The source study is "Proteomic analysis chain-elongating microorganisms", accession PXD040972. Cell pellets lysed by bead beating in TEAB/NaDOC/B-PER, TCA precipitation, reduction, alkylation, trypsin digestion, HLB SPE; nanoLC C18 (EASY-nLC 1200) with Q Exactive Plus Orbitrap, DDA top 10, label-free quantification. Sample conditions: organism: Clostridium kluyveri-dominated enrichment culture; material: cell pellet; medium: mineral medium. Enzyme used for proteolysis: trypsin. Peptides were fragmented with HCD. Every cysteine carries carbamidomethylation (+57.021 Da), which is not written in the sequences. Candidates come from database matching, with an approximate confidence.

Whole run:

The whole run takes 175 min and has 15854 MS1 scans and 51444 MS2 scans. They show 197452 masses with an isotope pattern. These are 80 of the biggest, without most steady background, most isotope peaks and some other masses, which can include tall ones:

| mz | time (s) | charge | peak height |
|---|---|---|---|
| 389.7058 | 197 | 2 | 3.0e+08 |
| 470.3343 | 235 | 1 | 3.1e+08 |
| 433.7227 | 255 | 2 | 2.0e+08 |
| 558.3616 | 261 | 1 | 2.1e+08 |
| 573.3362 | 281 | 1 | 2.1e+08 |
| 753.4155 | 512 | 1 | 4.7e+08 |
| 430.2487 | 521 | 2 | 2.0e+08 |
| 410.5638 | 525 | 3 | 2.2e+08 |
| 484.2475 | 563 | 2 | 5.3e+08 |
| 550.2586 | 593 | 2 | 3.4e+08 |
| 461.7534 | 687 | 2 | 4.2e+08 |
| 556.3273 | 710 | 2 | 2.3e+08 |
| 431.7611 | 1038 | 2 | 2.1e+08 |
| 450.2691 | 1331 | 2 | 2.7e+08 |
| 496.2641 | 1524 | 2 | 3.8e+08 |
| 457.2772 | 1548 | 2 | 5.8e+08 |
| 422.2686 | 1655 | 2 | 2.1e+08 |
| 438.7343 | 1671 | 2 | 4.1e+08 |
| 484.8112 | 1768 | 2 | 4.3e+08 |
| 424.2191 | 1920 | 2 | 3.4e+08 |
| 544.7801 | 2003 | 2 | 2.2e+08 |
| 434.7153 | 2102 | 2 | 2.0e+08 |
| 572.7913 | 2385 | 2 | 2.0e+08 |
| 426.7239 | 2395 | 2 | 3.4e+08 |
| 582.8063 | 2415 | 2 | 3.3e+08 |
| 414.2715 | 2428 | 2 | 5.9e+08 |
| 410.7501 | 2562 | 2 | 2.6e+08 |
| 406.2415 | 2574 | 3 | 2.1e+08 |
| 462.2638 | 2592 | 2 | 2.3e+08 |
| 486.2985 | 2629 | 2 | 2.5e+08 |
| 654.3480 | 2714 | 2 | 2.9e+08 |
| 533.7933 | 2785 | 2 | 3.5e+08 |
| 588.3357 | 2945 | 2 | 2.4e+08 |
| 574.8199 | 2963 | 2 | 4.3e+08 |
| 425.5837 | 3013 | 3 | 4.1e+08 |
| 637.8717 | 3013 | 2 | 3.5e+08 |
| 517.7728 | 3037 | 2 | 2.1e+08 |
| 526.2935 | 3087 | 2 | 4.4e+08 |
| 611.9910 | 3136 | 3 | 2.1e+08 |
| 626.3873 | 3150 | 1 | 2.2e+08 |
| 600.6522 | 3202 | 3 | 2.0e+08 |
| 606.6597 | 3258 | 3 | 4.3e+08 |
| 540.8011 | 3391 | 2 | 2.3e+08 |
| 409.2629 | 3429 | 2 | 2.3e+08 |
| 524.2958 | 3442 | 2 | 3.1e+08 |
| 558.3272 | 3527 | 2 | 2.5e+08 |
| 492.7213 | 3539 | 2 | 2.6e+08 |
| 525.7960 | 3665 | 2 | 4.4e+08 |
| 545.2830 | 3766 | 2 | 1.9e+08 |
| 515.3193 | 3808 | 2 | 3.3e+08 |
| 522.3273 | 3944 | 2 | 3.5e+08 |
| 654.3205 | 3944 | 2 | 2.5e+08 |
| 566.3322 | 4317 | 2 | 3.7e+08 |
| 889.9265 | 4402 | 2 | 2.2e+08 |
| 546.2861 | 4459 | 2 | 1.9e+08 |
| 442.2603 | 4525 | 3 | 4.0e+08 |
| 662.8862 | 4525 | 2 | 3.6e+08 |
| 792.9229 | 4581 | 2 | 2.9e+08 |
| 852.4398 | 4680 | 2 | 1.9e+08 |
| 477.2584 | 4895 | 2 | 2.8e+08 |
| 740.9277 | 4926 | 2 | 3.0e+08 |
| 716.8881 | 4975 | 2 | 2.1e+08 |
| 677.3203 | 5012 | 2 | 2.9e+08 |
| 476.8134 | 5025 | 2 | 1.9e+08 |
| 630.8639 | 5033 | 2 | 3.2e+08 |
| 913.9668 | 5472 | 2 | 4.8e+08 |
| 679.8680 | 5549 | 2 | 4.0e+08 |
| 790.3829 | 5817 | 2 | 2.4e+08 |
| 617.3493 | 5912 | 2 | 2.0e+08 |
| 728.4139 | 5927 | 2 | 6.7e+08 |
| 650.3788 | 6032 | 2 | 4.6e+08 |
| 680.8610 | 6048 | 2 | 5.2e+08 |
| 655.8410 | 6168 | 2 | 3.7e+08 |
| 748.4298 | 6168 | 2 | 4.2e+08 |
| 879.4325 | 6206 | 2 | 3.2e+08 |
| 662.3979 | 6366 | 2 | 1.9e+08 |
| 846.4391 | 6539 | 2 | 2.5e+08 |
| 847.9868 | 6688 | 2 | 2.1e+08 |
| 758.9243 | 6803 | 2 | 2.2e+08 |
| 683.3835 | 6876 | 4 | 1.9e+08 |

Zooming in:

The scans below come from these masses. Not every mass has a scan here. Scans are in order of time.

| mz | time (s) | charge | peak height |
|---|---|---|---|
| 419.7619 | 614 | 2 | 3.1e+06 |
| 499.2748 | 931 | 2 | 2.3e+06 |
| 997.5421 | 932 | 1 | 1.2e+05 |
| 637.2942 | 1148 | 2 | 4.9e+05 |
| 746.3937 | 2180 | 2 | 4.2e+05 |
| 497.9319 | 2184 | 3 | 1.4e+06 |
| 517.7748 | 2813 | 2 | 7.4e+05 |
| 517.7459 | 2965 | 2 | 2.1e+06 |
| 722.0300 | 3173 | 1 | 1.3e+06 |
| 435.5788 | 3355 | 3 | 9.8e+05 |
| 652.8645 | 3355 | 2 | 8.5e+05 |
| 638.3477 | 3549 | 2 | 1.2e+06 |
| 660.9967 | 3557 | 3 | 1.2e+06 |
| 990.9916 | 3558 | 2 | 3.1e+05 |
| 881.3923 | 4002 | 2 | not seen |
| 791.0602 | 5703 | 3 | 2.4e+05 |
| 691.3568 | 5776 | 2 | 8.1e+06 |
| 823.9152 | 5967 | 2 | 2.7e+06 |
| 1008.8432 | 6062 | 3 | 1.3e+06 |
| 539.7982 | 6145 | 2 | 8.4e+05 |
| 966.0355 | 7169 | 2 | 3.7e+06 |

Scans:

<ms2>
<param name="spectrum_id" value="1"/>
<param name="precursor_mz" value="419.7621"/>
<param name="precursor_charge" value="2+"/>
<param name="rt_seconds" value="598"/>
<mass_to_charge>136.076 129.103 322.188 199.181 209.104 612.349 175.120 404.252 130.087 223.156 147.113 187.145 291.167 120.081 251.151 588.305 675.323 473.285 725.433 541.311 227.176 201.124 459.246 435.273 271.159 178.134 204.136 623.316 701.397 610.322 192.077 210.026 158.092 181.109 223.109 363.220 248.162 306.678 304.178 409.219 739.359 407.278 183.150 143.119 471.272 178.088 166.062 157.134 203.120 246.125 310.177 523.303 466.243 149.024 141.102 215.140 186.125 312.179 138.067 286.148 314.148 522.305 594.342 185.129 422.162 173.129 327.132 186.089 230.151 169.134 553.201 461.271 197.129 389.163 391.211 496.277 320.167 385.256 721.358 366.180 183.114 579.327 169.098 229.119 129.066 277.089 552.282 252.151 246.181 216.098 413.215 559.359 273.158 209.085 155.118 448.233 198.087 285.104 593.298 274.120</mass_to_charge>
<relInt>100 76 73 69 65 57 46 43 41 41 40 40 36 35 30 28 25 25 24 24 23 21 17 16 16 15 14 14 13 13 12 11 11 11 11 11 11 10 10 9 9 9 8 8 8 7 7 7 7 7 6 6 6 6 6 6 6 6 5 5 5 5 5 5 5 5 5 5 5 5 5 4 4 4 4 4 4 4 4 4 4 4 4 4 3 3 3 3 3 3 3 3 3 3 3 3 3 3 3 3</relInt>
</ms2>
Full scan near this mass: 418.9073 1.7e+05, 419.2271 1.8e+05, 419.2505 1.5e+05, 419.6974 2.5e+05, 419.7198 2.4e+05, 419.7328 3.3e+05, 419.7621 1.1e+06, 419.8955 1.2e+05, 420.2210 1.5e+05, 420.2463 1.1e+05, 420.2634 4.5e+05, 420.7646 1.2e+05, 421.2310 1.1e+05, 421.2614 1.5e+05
Call: ILAHISGK - 99%
Peak labels: 129.103 = y1-H2O, 130.087 = y1-NH3, 147.113 = y1, 186.125 = y2-H2O, 199.181 = a2, 204.136 = y2, 227.176 = b2, 271.159 = y5++, 273.158 = y3-H2O, 291.167 = y3, 306.678 = y6++, 322.188 = internal LAH, 363.220 = y7++, 404.252 = y4, 407.278 = a4, 409.219 = internal AHIS, 435.273 = b4, 523.303 = y5-H2O, 541.311 = y5, 594.342 = y6-H2O, 612.349 = y6, 725.433 = y7

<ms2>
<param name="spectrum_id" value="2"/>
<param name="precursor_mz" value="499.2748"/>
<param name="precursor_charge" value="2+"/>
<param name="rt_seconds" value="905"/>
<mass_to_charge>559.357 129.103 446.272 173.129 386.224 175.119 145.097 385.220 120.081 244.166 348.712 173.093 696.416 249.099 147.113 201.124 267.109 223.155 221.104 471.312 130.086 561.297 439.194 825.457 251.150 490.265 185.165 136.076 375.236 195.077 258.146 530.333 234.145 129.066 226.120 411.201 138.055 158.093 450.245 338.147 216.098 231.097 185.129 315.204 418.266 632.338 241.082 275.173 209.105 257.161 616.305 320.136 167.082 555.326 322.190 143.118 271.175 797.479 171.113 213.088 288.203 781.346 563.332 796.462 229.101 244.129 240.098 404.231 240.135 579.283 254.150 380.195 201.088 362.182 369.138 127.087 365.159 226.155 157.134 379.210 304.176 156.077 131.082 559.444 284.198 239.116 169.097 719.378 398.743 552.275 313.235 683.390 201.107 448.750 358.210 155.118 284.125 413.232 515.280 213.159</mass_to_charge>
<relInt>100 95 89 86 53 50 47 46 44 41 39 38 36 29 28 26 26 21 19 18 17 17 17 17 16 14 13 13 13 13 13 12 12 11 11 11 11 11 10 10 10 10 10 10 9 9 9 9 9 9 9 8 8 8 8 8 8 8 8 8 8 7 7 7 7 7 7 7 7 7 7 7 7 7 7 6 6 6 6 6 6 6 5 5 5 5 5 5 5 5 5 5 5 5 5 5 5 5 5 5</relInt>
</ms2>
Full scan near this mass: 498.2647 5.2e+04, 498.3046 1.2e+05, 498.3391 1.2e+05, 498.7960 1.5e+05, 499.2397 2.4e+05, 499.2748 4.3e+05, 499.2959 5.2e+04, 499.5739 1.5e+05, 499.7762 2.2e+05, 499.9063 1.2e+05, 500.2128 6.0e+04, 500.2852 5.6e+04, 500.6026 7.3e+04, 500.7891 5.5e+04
Call: TAEHIASLR - 99%
Peak labels: 145.097 = a2, 158.093 = y1-NH3, 173.093 = b2, 175.119 = y1, 271.175 = y2-NH3, 284.125 = b3-H2O, 288.203 = y2, 320.136 = internal AEH-H2O, 322.190 = internal HIA, 338.147 = internal AEH, 348.712 = y6++, 358.210 = y3-NH3, 362.182 = internal EHI-H2O, 375.236 = y3, 380.195 = internal EHI, 404.231 = y7-H2O++, 411.201 = a4, 413.232 = y7++, 439.194 = b4, 446.272 = y4, 448.750 = y8++, 490.265 = p-H2O++, 552.275 = b5, 559.357 = y5, 696.416 = y6, 825.457 = y7

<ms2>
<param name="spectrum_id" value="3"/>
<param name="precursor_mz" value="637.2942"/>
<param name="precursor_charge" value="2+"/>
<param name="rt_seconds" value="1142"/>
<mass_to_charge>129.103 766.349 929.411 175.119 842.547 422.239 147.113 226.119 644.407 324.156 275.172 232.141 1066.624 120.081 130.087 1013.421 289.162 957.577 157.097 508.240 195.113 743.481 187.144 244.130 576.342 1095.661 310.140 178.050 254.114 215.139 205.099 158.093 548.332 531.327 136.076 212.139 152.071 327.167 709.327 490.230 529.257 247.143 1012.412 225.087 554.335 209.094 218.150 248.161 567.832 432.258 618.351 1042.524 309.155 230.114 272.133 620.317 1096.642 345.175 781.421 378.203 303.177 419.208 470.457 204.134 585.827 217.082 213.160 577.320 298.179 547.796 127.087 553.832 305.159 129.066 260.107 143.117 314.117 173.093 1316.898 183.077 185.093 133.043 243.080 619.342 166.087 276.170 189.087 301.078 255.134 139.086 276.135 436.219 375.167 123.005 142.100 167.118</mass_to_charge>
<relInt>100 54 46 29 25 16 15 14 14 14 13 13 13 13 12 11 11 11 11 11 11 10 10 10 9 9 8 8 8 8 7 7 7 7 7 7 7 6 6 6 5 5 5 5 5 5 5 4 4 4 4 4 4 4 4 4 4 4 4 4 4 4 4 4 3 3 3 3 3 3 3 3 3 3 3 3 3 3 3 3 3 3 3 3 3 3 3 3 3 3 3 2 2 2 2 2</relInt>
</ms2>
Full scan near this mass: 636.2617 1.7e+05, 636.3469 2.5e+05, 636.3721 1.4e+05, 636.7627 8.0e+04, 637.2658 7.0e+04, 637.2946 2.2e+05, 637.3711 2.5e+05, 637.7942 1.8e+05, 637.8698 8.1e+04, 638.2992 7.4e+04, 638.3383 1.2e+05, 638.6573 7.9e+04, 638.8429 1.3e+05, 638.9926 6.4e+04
Call: TDKYGGSFENR - 99%
Peak labels: 120.081 = immonium F, 136.076 = immonium Y, 158.093 = y1-NH3, 175.119 = y1, 189.087 = a2, 217.082 = b2, 272.133 = y2-NH3, 289.162 = y2, 327.167 = b3-H2O, 345.175 = b3, 375.167 = y7-NH3++, 490.230 = b4-H2O, 508.240 = b4, 529.257 = y9++, 766.349 = y7, 929.411 = y8

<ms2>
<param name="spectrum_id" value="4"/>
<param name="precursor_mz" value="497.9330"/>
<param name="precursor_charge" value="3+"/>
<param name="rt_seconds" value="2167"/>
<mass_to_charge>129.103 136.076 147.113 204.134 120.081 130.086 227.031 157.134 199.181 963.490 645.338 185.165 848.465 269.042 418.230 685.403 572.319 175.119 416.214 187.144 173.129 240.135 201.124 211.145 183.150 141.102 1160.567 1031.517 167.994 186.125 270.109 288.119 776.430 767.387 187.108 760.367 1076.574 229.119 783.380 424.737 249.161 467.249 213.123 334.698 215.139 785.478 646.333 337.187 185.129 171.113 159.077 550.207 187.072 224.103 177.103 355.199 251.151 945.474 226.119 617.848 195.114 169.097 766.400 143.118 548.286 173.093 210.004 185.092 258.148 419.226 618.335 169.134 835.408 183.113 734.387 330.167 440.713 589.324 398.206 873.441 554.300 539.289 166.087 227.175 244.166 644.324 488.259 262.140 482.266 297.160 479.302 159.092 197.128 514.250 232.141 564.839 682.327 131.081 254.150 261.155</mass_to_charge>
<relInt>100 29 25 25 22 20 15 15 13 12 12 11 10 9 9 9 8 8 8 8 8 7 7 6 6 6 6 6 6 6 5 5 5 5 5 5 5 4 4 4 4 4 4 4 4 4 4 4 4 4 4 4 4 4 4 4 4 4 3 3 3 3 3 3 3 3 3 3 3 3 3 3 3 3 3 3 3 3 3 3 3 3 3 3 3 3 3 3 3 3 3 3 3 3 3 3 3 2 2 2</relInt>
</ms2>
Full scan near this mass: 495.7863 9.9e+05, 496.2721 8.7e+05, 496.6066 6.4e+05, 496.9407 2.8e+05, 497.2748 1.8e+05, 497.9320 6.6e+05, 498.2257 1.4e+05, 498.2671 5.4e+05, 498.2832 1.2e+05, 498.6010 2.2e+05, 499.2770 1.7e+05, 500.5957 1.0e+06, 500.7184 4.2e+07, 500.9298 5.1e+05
Call: KEGTLDYLRPDGK - 99%
Peak labels: 129.103 = y1-H2O, 130.086 = y1-NH3, 136.076 = immonium Y, 147.113 = y1, 186.125 = y2-H2O, 187.108 = y2-NH3, 204.134 = y2, 240.135 = b2-H2O, 258.148 = b2, 270.109 = internal PDG, 288.119 = internal EGT, 297.160 = b3-H2O, 330.167 = internal TLD, 398.206 = b4-H2O, 416.214 = b4, 424.737 = y7++, 548.286 = internal DYLR, 554.300 = y5-H2O, 572.319 = y5, 589.324 = y10++, 644.324 = b6, 685.403 = y6, 848.465 = y7, 945.474 = y8-H2O, 963.490 = y8, 1076.574 = b9

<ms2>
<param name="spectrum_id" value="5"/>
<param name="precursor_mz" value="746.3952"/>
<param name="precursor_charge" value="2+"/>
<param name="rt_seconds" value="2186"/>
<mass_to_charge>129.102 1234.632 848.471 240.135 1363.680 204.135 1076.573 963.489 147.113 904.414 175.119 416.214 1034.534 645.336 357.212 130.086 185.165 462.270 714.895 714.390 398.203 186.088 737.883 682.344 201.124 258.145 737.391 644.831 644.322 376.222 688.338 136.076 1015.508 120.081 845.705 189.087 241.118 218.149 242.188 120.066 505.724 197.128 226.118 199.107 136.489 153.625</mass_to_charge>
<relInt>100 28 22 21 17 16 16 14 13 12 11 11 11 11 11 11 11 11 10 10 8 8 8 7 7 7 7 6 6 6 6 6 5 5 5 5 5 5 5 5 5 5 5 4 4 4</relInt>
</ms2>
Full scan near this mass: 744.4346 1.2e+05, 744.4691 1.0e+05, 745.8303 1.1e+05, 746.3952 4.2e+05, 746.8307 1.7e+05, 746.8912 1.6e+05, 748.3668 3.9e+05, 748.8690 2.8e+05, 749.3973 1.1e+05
Same neutral mass as scan 4, at another charge and at about the same time. Shared peaks include that scan's b2, b4, b6, b9, y1, y2, y7 and y8.
Call: KEGTLDYLRPDGK - 99%
Peak labels: 129.102 = y1-H2O, 130.086 = y1-NH3, 136.076 = immonium Y, 147.113 = y1, 204.135 = y2, 240.135 = b2-H2O, 241.118 = b2-NH3, 258.145 = b2, 398.203 = b4-H2O, 416.214 = b4, 644.322 = b6, 644.831 = b11++, 682.344 = y12++, 737.391 = p-H2O++, 737.883 = p-NH3++, 848.471 = y7, 963.489 = y8, 1076.573 = b9, 1234.632 = y11, 1363.680 = y12

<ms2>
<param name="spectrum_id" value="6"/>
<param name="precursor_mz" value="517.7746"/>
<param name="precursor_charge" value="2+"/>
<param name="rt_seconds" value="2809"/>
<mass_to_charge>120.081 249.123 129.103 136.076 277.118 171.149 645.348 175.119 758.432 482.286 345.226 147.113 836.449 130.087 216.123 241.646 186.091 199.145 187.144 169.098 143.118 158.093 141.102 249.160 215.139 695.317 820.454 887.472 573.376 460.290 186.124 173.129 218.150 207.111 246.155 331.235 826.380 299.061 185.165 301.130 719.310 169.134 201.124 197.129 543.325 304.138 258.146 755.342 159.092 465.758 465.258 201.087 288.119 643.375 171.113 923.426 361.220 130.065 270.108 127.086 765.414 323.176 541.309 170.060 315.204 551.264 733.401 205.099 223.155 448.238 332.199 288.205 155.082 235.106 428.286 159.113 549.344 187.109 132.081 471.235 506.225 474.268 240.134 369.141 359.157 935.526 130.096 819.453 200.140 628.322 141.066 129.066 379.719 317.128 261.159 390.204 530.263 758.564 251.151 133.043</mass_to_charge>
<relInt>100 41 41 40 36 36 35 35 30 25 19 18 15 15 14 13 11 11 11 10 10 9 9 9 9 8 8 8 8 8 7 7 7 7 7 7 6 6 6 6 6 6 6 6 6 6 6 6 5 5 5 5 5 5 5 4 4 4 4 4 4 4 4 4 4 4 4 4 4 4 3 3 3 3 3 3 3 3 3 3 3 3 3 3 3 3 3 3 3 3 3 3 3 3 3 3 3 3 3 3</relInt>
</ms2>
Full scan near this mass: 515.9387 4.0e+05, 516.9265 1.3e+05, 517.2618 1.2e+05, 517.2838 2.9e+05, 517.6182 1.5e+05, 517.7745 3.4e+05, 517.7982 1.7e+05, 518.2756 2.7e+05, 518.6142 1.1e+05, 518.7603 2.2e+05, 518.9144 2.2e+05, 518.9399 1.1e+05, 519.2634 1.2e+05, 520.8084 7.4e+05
Call: FEIYHGIR - 98%
Peak labels: 120.081 = immonium F, 136.076 = immonium Y, 143.118 = internal GI-CO, 158.093 = y1-NH3, 171.113 = internal GI, 175.119 = y1, 241.646 = y4++, 249.123 = a2, 277.118 = b2, 288.205 = y2, 301.130 = internal YH, 323.176 = y5++, 345.226 = y3, 379.719 = y6++, 390.204 = b3, 465.258 = y4-NH3, 471.235 = internal IYHG, 482.286 = y4, 628.322 = y5-NH3, 645.348 = y5, 758.432 = y6, 887.472 = y7

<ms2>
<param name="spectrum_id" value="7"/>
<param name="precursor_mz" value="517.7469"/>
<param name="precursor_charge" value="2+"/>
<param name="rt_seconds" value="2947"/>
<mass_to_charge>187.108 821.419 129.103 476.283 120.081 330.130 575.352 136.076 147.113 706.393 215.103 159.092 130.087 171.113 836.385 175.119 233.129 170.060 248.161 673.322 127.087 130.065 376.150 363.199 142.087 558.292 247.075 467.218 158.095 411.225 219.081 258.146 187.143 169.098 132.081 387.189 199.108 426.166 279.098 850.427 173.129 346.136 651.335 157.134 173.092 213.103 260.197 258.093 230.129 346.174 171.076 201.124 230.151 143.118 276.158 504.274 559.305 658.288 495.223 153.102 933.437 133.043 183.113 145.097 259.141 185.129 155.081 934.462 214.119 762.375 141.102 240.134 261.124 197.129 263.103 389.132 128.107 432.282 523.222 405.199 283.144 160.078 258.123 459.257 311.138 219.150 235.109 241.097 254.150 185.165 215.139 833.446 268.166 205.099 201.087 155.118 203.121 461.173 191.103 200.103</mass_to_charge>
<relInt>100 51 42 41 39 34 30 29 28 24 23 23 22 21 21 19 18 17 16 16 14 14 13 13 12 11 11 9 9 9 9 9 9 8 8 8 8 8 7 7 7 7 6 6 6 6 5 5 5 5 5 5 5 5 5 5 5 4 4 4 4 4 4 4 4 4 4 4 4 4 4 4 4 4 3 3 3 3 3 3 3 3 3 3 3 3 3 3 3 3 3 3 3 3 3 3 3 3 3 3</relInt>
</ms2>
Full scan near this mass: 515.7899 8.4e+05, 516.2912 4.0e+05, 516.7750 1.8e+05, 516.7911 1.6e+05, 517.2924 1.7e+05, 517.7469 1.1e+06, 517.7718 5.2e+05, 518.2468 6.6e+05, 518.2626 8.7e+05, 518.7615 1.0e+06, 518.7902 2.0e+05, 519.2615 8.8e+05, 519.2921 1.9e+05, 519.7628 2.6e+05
Call: TPYDFYTK - 99%
Peak labels: 120.081 = immonium F, 129.103 = y1-H2O, 130.087 = y1-NH3, 136.076 = immonium Y, 147.113 = y1, 171.113 = a2, 199.108 = b2, 230.151 = y2-H2O, 248.161 = y2, 376.150 = internal PYD, 411.225 = y3, 426.166 = internal YDF, 467.218 = y7++, 523.222 = internal PYDF, 558.292 = y4, 673.322 = y5, 836.385 = y6, 933.437 = y7

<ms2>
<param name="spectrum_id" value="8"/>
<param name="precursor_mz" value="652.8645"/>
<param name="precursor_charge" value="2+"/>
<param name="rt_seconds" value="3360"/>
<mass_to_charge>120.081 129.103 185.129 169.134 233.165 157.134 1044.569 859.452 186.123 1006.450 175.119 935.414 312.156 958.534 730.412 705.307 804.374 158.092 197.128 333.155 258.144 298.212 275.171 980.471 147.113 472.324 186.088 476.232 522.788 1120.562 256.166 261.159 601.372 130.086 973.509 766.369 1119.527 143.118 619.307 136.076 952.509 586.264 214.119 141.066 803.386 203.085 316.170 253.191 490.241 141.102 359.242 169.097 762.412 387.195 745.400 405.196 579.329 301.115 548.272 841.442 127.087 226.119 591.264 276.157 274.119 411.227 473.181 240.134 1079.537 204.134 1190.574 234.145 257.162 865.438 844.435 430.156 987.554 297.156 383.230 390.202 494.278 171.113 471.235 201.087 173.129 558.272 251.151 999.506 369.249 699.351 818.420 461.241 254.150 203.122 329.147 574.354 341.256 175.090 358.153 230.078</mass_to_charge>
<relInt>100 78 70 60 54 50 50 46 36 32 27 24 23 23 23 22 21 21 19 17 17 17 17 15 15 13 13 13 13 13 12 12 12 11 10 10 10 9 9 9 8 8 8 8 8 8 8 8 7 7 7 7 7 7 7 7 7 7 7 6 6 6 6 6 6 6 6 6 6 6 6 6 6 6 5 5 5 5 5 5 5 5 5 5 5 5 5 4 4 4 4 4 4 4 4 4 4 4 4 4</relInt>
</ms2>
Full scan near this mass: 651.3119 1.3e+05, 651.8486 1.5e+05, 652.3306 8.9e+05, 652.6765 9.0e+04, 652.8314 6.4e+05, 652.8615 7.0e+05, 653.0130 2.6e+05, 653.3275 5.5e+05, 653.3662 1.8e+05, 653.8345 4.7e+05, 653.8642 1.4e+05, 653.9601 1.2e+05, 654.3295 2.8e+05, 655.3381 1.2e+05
Call: FLGKEEELALR - 99%
Peak labels: 120.081 = immonium F, 158.092 = y1-NH3, 175.119 = y1, 233.165 = a2, 261.159 = b2, 298.212 = internal LAL, 359.242 = y3, 472.324 = y4, 494.278 = y8++, 522.788 = y9++, 579.329 = y10++, 601.372 = y5, 730.412 = y6, 841.442 = y7-H2O, 859.452 = y7, 987.554 = y8, 999.506 = b9-H2O, 1044.569 = y9

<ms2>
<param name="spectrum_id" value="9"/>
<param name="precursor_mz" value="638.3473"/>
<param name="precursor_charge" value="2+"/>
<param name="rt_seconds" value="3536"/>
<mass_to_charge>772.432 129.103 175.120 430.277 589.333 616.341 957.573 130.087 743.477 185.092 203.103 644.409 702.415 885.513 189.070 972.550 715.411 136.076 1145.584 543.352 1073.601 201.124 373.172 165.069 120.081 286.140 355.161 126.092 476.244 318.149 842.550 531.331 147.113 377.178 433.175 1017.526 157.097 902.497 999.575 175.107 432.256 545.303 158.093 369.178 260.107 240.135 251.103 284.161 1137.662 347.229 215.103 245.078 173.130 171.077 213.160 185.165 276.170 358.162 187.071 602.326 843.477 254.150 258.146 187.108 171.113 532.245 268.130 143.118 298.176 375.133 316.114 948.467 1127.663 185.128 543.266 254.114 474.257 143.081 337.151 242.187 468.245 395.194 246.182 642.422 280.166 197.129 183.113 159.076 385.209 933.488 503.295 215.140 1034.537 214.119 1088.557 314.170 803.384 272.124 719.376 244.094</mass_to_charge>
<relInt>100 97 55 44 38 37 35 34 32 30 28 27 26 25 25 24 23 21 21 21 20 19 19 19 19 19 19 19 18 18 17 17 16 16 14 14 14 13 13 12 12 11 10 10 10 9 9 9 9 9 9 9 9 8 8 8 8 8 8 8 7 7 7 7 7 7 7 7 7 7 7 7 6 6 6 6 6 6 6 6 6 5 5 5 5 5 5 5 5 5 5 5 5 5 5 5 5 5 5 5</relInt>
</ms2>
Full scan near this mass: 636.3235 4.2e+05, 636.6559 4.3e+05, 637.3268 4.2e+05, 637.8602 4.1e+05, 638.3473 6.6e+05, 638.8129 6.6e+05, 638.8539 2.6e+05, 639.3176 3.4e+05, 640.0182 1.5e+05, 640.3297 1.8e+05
Call: TTTSIGVADALAR - 99%
Peak labels: 158.093 = y1-NH3, 175.107 = a2, 175.120 = y1, 185.092 = b2-H2O, 203.103 = b2, 240.135 = internal SIG-H2O, 258.146 = internal SIG, 286.140 = b3-H2O, 373.172 = b4-H2O, 430.277 = y4, 545.303 = y5, 616.341 = y6, 715.411 = y7, 772.432 = y8, 885.513 = y9, 972.550 = y10, 1073.601 = y11

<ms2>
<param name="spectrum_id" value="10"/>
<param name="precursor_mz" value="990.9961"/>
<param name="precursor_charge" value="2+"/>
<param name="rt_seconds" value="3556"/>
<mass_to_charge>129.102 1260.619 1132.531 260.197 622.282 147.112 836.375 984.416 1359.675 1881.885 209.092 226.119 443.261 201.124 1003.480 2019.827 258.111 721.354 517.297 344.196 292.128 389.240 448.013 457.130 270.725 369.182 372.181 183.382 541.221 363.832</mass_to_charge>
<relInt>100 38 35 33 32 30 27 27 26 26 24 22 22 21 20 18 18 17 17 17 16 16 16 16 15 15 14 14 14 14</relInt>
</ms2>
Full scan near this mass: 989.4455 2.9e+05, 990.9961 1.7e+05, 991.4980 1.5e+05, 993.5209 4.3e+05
Call: KNTYDVKEEDIEQELK - 99%
Peak labels: 129.102 = y1-H2O, 147.112 = y1, 226.119 = b2-NH3, 260.197 = y2, 344.196 = b3, 389.240 = y3, 517.297 = y4, 622.282 = b5, 721.354 = b6, 1003.480 = y8, 1132.531 = y9, 1260.619 = y10, 1359.675 = y11

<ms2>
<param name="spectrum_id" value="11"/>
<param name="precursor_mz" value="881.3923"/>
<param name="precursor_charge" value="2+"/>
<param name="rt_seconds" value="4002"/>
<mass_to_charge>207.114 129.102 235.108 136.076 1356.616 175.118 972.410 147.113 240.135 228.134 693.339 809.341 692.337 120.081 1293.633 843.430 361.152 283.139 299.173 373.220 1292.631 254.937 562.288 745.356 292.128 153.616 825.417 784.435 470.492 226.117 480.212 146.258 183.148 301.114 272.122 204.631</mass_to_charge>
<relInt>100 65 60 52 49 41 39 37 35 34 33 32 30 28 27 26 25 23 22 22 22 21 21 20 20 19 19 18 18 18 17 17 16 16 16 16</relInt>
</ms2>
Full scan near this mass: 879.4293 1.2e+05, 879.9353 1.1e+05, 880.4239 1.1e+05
Call: SFGNPSSLYSM[Oxidation]SDTPR - 90%
Peak labels: 120.081 = immonium F, 136.076 = immonium Y, 175.118 = y1, 207.114 = a2, 235.108 = b2, 272.122 = internal PSS, 292.128 = b3, 373.220 = y3, 809.341 = y7, 972.410 = y8, 1356.616 = y12

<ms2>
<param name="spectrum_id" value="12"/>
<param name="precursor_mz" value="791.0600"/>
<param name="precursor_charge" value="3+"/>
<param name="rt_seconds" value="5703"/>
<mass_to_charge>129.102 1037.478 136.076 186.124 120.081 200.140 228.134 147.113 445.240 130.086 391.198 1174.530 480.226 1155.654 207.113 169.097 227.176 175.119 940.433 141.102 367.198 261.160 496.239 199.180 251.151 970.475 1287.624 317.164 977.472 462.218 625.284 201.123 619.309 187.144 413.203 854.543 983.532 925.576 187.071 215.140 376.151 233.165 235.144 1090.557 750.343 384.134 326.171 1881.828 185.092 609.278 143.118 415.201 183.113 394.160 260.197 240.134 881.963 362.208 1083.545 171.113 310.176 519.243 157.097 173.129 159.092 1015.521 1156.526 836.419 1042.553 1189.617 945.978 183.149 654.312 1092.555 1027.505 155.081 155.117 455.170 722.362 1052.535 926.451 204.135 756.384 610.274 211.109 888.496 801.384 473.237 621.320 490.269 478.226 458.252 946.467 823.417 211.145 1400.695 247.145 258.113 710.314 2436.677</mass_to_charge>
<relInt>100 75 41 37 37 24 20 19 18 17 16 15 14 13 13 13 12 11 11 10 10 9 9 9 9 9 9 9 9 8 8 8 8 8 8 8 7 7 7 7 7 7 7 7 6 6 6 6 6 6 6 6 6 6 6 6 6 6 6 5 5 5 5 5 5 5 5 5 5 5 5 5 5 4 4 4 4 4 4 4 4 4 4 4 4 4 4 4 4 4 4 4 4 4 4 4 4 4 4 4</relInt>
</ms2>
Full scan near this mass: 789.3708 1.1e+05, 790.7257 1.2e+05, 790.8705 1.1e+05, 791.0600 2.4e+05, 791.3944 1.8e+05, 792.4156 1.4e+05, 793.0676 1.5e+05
Call: MGKYETIFILHPSLDEEGYK isolated at M+1 - 99%
Peak labels: 120.081 = immonium F, 129.102 = y1-H2O, 130.086 = y1-NH3, 136.076 = immonium Y, 147.113 = y1, 310.176 = y2, 317.164 = b3, 362.208 = internal TIF, 367.198 = y3, 376.151 = internal YET-H2O, 394.160 = internal YET, 413.203 = internal PSLD, 462.218 = b4-H2O, 478.226 = y4-H2O, 480.226 = b4, 496.239 = y4, 519.243 = y9++, 609.278 = b5, 625.284 = y5, 710.314 = b6, 940.433 = y8, 945.978 = y16++, 970.475 = b8, 1027.505 = y17++, 1037.478 = y9, 1083.545 = b9, 1156.526 = y10-H2O, 1174.530 = y10, 1287.624 = y11, 1400.695 = y12

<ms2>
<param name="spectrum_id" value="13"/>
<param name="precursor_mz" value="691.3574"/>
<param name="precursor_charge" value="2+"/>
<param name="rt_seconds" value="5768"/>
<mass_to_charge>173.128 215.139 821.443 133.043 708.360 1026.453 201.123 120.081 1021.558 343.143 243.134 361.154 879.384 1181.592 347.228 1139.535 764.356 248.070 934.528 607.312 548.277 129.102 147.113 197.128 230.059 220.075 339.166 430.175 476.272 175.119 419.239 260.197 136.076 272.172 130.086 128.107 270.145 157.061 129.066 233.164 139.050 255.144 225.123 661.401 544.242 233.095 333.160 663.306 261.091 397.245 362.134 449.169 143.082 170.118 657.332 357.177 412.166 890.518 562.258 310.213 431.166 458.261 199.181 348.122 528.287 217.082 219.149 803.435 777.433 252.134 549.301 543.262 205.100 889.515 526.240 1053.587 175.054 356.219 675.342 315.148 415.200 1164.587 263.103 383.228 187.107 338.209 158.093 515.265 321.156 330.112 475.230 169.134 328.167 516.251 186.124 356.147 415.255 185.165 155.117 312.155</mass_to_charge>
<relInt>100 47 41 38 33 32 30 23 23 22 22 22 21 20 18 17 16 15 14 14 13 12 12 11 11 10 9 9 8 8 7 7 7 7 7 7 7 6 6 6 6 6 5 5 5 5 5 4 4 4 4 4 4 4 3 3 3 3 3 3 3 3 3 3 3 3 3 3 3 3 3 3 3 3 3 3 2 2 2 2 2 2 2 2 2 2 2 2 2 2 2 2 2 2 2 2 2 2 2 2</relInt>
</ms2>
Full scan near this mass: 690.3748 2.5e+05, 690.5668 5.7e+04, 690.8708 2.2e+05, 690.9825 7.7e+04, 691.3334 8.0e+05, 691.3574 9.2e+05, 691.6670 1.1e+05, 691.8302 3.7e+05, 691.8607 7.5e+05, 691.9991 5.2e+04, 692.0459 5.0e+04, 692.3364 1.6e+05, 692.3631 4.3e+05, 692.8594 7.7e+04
Call: SICSIITMESLK - 99%
Peak labels: 129.102 = y1-H2O, 130.086 = y1-NH3, 133.043 = immonium C(cam), 147.113 = y1, 173.128 = a2, 197.128 = internal IT-H2O, 201.123 = b2, 205.100 = internal TM-CO, 215.139 = internal IT, 217.082 = internal ES, 220.075 = internal CS-CO, 230.059 = internal CS-H2O, 233.095 = internal TM, 248.070 = internal CS, 260.197 = y2, 261.091 = internal ME, 330.112 = internal MES-H2O, 333.160 = a3, 343.143 = b3-H2O, 347.228 = y3, 348.122 = internal MES, 361.154 = b3, 415.255 = internal SIIT, 430.175 = b4-H2O, 449.169 = internal TMES, 458.261 = y4-H2O, 476.272 = y4, 543.262 = b5-H2O, 607.312 = y5, 708.360 = y6, 803.435 = y7-H2O, 821.443 = y7, 934.528 = y8, 1021.558 = y9, 1181.592 = y10
Probably co-isolated: EIIFDTDEFPR, charge 2, m/z 691.33; its peaks: 175.119 = y1, 243.134 = b2, 272.172 = y2, 356.219 = b3, 419.239 = y3, 663.306 = y5, 764.356 = y6, 879.384 = y7, 1026.453 = y8, 1139.535 = y9

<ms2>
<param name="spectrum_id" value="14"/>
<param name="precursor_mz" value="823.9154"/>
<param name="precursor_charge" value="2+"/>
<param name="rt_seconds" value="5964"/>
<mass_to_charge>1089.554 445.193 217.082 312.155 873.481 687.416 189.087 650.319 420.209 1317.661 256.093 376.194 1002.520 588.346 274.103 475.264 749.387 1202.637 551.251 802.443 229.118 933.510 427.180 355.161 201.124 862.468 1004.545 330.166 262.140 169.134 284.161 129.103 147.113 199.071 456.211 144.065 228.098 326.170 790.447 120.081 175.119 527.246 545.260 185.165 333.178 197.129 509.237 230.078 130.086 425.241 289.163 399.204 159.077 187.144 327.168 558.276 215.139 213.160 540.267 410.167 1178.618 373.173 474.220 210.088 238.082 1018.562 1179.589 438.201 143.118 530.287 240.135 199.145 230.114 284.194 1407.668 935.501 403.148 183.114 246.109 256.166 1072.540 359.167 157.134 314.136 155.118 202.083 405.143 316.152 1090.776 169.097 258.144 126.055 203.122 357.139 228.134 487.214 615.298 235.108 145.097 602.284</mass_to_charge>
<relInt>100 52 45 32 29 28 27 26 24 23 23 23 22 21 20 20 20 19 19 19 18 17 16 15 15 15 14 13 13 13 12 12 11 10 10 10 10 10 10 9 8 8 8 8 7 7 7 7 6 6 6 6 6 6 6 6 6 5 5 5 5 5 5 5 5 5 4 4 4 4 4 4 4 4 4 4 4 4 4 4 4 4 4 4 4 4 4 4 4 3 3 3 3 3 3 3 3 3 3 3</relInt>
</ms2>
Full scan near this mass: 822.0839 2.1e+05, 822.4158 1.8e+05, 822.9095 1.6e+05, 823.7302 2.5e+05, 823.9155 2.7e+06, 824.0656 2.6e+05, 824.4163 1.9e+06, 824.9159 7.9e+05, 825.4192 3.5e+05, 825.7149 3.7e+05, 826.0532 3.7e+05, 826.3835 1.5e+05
Call: DTIDISEADVIVSGGR - 99%
Peak labels: 175.119 = y1, 183.114 = internal IS-H2O, 185.165 = internal VI-CO, 187.144 = internal TI-CO, 189.087 = a2, 197.129 = internal TI-H2O, 199.071 = b2-H2O, 201.124 = internal IS, 202.083 = internal SGG, 213.160 = internal VI, 215.139 = internal TI, 217.082 = b2, 229.118 = internal ID, 289.163 = y3, 312.155 = b3-H2O, 316.152 = internal DIS, 330.166 = b3, 359.167 = y4-NH3, 376.194 = y4, 403.148 = internal SEAD, 427.180 = b4-H2O, 445.193 = b4, 475.264 = y5, 540.267 = b5-H2O, 558.276 = b5, 588.346 = y6, 687.416 = y7, 802.443 = y8, 873.481 = y9, 1002.520 = y10, 1089.554 = y11, 1202.637 = y12, 1317.661 = y13

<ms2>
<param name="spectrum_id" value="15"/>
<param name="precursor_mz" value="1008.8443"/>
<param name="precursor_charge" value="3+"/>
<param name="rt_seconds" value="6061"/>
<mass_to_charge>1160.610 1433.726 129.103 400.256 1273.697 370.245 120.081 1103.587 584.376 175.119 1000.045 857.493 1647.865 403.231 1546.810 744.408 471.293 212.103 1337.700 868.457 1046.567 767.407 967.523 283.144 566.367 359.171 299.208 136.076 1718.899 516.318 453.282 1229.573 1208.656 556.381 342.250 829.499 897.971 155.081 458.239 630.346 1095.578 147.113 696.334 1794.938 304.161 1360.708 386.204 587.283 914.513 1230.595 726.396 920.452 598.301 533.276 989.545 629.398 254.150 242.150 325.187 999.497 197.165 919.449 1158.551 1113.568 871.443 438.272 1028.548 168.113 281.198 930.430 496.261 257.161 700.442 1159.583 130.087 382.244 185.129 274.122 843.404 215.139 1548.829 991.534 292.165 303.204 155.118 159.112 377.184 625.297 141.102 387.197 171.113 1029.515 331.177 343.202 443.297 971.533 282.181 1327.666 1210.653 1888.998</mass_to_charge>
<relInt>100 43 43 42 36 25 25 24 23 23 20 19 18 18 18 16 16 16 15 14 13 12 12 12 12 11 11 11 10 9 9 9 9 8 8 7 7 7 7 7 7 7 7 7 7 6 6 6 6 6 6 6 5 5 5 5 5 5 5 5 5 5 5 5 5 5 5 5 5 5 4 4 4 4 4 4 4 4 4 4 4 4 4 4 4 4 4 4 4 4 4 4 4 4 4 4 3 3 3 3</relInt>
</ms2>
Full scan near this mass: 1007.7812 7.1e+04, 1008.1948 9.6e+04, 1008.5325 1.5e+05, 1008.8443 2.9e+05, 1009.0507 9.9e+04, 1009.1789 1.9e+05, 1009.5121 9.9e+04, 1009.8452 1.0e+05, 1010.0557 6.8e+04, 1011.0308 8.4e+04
Call: FYKGEAFSVEAPNFVELQVTHTEPGVK isolated at M+1 - 99%
Peak labels: 120.081 = immonium F, 129.103 = y1-H2O, 130.087 = y1-NH3, 136.076 = immonium Y, 147.113 = y1, 254.150 = internal PGV, 283.144 = a2, 303.204 = y3, 359.171 = internal PNF, 382.244 = y4-H2O, 386.204 = internal KGEA, 400.256 = y4, 458.239 = internal PNFV, 496.261 = b4, 587.283 = internal PNFVE, 625.297 = b5, 630.346 = y6, 696.334 = b6, 767.407 = y7, 843.404 = b7, 868.457 = y8, 897.971 = y16++, 930.430 = b8, 967.523 = y9, 1029.515 = b9, 1095.578 = y10, 1158.551 = b10, 1208.656 = y11, 1229.573 = b11, 1337.700 = y12, 1794.938 = y16

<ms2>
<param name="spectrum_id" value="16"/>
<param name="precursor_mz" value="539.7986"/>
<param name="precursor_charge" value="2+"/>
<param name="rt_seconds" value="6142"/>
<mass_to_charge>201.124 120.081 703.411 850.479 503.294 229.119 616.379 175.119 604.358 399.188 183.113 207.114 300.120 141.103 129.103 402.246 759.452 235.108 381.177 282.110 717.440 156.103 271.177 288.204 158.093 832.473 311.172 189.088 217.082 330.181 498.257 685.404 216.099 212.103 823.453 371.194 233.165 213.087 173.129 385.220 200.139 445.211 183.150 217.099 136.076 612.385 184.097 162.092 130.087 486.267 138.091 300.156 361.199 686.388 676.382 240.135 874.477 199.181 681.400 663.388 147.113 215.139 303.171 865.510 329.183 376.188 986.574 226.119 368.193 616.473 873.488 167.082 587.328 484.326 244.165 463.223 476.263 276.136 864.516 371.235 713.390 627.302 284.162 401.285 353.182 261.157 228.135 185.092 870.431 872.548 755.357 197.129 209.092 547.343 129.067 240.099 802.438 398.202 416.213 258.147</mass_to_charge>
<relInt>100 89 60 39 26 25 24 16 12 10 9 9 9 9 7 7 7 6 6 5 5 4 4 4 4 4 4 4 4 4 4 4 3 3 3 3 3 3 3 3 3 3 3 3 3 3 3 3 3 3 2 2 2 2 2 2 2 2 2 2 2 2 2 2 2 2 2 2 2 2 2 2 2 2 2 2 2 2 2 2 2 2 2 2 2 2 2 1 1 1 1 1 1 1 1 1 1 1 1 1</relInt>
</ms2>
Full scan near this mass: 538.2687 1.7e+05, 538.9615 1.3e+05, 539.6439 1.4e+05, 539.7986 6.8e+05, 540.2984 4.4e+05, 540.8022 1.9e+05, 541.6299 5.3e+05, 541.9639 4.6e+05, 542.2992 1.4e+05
Call: DLFSLTNLR - 99%
Peak labels: 120.081 = immonium F, 158.093 = y1-NH3, 175.119 = y1, 197.129 = internal LT-H2O, 200.139 = internal NL-CO, 201.124 = a2, 207.114 = internal FS-CO, 215.139 = internal LT, 216.099 = internal TN, 217.099 = internal FS-H2O, 228.135 = internal NL, 229.119 = b2, 235.108 = internal FS, 271.177 = y2-NH3, 288.204 = y2, 311.172 = internal LTN-H2O, 329.183 = internal LTN, 376.188 = b3, 385.220 = y3-NH3, 402.246 = y3, 416.213 = internal SLTN, 445.211 = b4-H2O, 463.223 = b4, 486.267 = y4-NH3, 503.294 = y4, 616.379 = y5, 685.404 = y6-H2O, 686.388 = y6-NH3, 703.411 = y6, 832.473 = y7-H2O, 850.479 = y7

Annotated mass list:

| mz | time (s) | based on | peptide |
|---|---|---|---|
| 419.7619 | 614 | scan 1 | ILAHISGK |
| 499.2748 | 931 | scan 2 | TAEHIASLR |
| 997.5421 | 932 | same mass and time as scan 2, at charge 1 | TAEHIASLR |
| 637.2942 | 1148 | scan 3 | TDKYGGSFENR |
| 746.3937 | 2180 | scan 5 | KEGTLDYLRPDGK |
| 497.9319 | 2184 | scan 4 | KEGTLDYLRPDGK |
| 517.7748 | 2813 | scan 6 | FEIYHGIR |
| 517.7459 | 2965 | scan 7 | TPYDFYTK |
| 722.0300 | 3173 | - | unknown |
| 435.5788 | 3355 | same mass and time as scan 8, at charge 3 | FLGKEEELALR |
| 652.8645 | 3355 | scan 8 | FLGKEEELALR |
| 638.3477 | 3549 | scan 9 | TTTSIGVADALAR |
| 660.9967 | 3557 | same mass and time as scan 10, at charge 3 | KNTYDVKEEDIEQELK |
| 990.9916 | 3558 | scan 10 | KNTYDVKEEDIEQELK |
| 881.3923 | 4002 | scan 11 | SFGNPSSLYSM[Oxidation]SDTPR |
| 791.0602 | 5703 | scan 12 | MGKYETIFILHPSLDEEGYK isolated at M+1 |
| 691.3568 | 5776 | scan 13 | SICSIITMESLK |
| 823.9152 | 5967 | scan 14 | DTIDISEADVIVSGGR |
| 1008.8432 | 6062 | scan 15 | FYKGEAFSVEAPNFVELQVTHTEPGVK isolated at M+1 |
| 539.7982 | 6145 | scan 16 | DLFSLTNLR |
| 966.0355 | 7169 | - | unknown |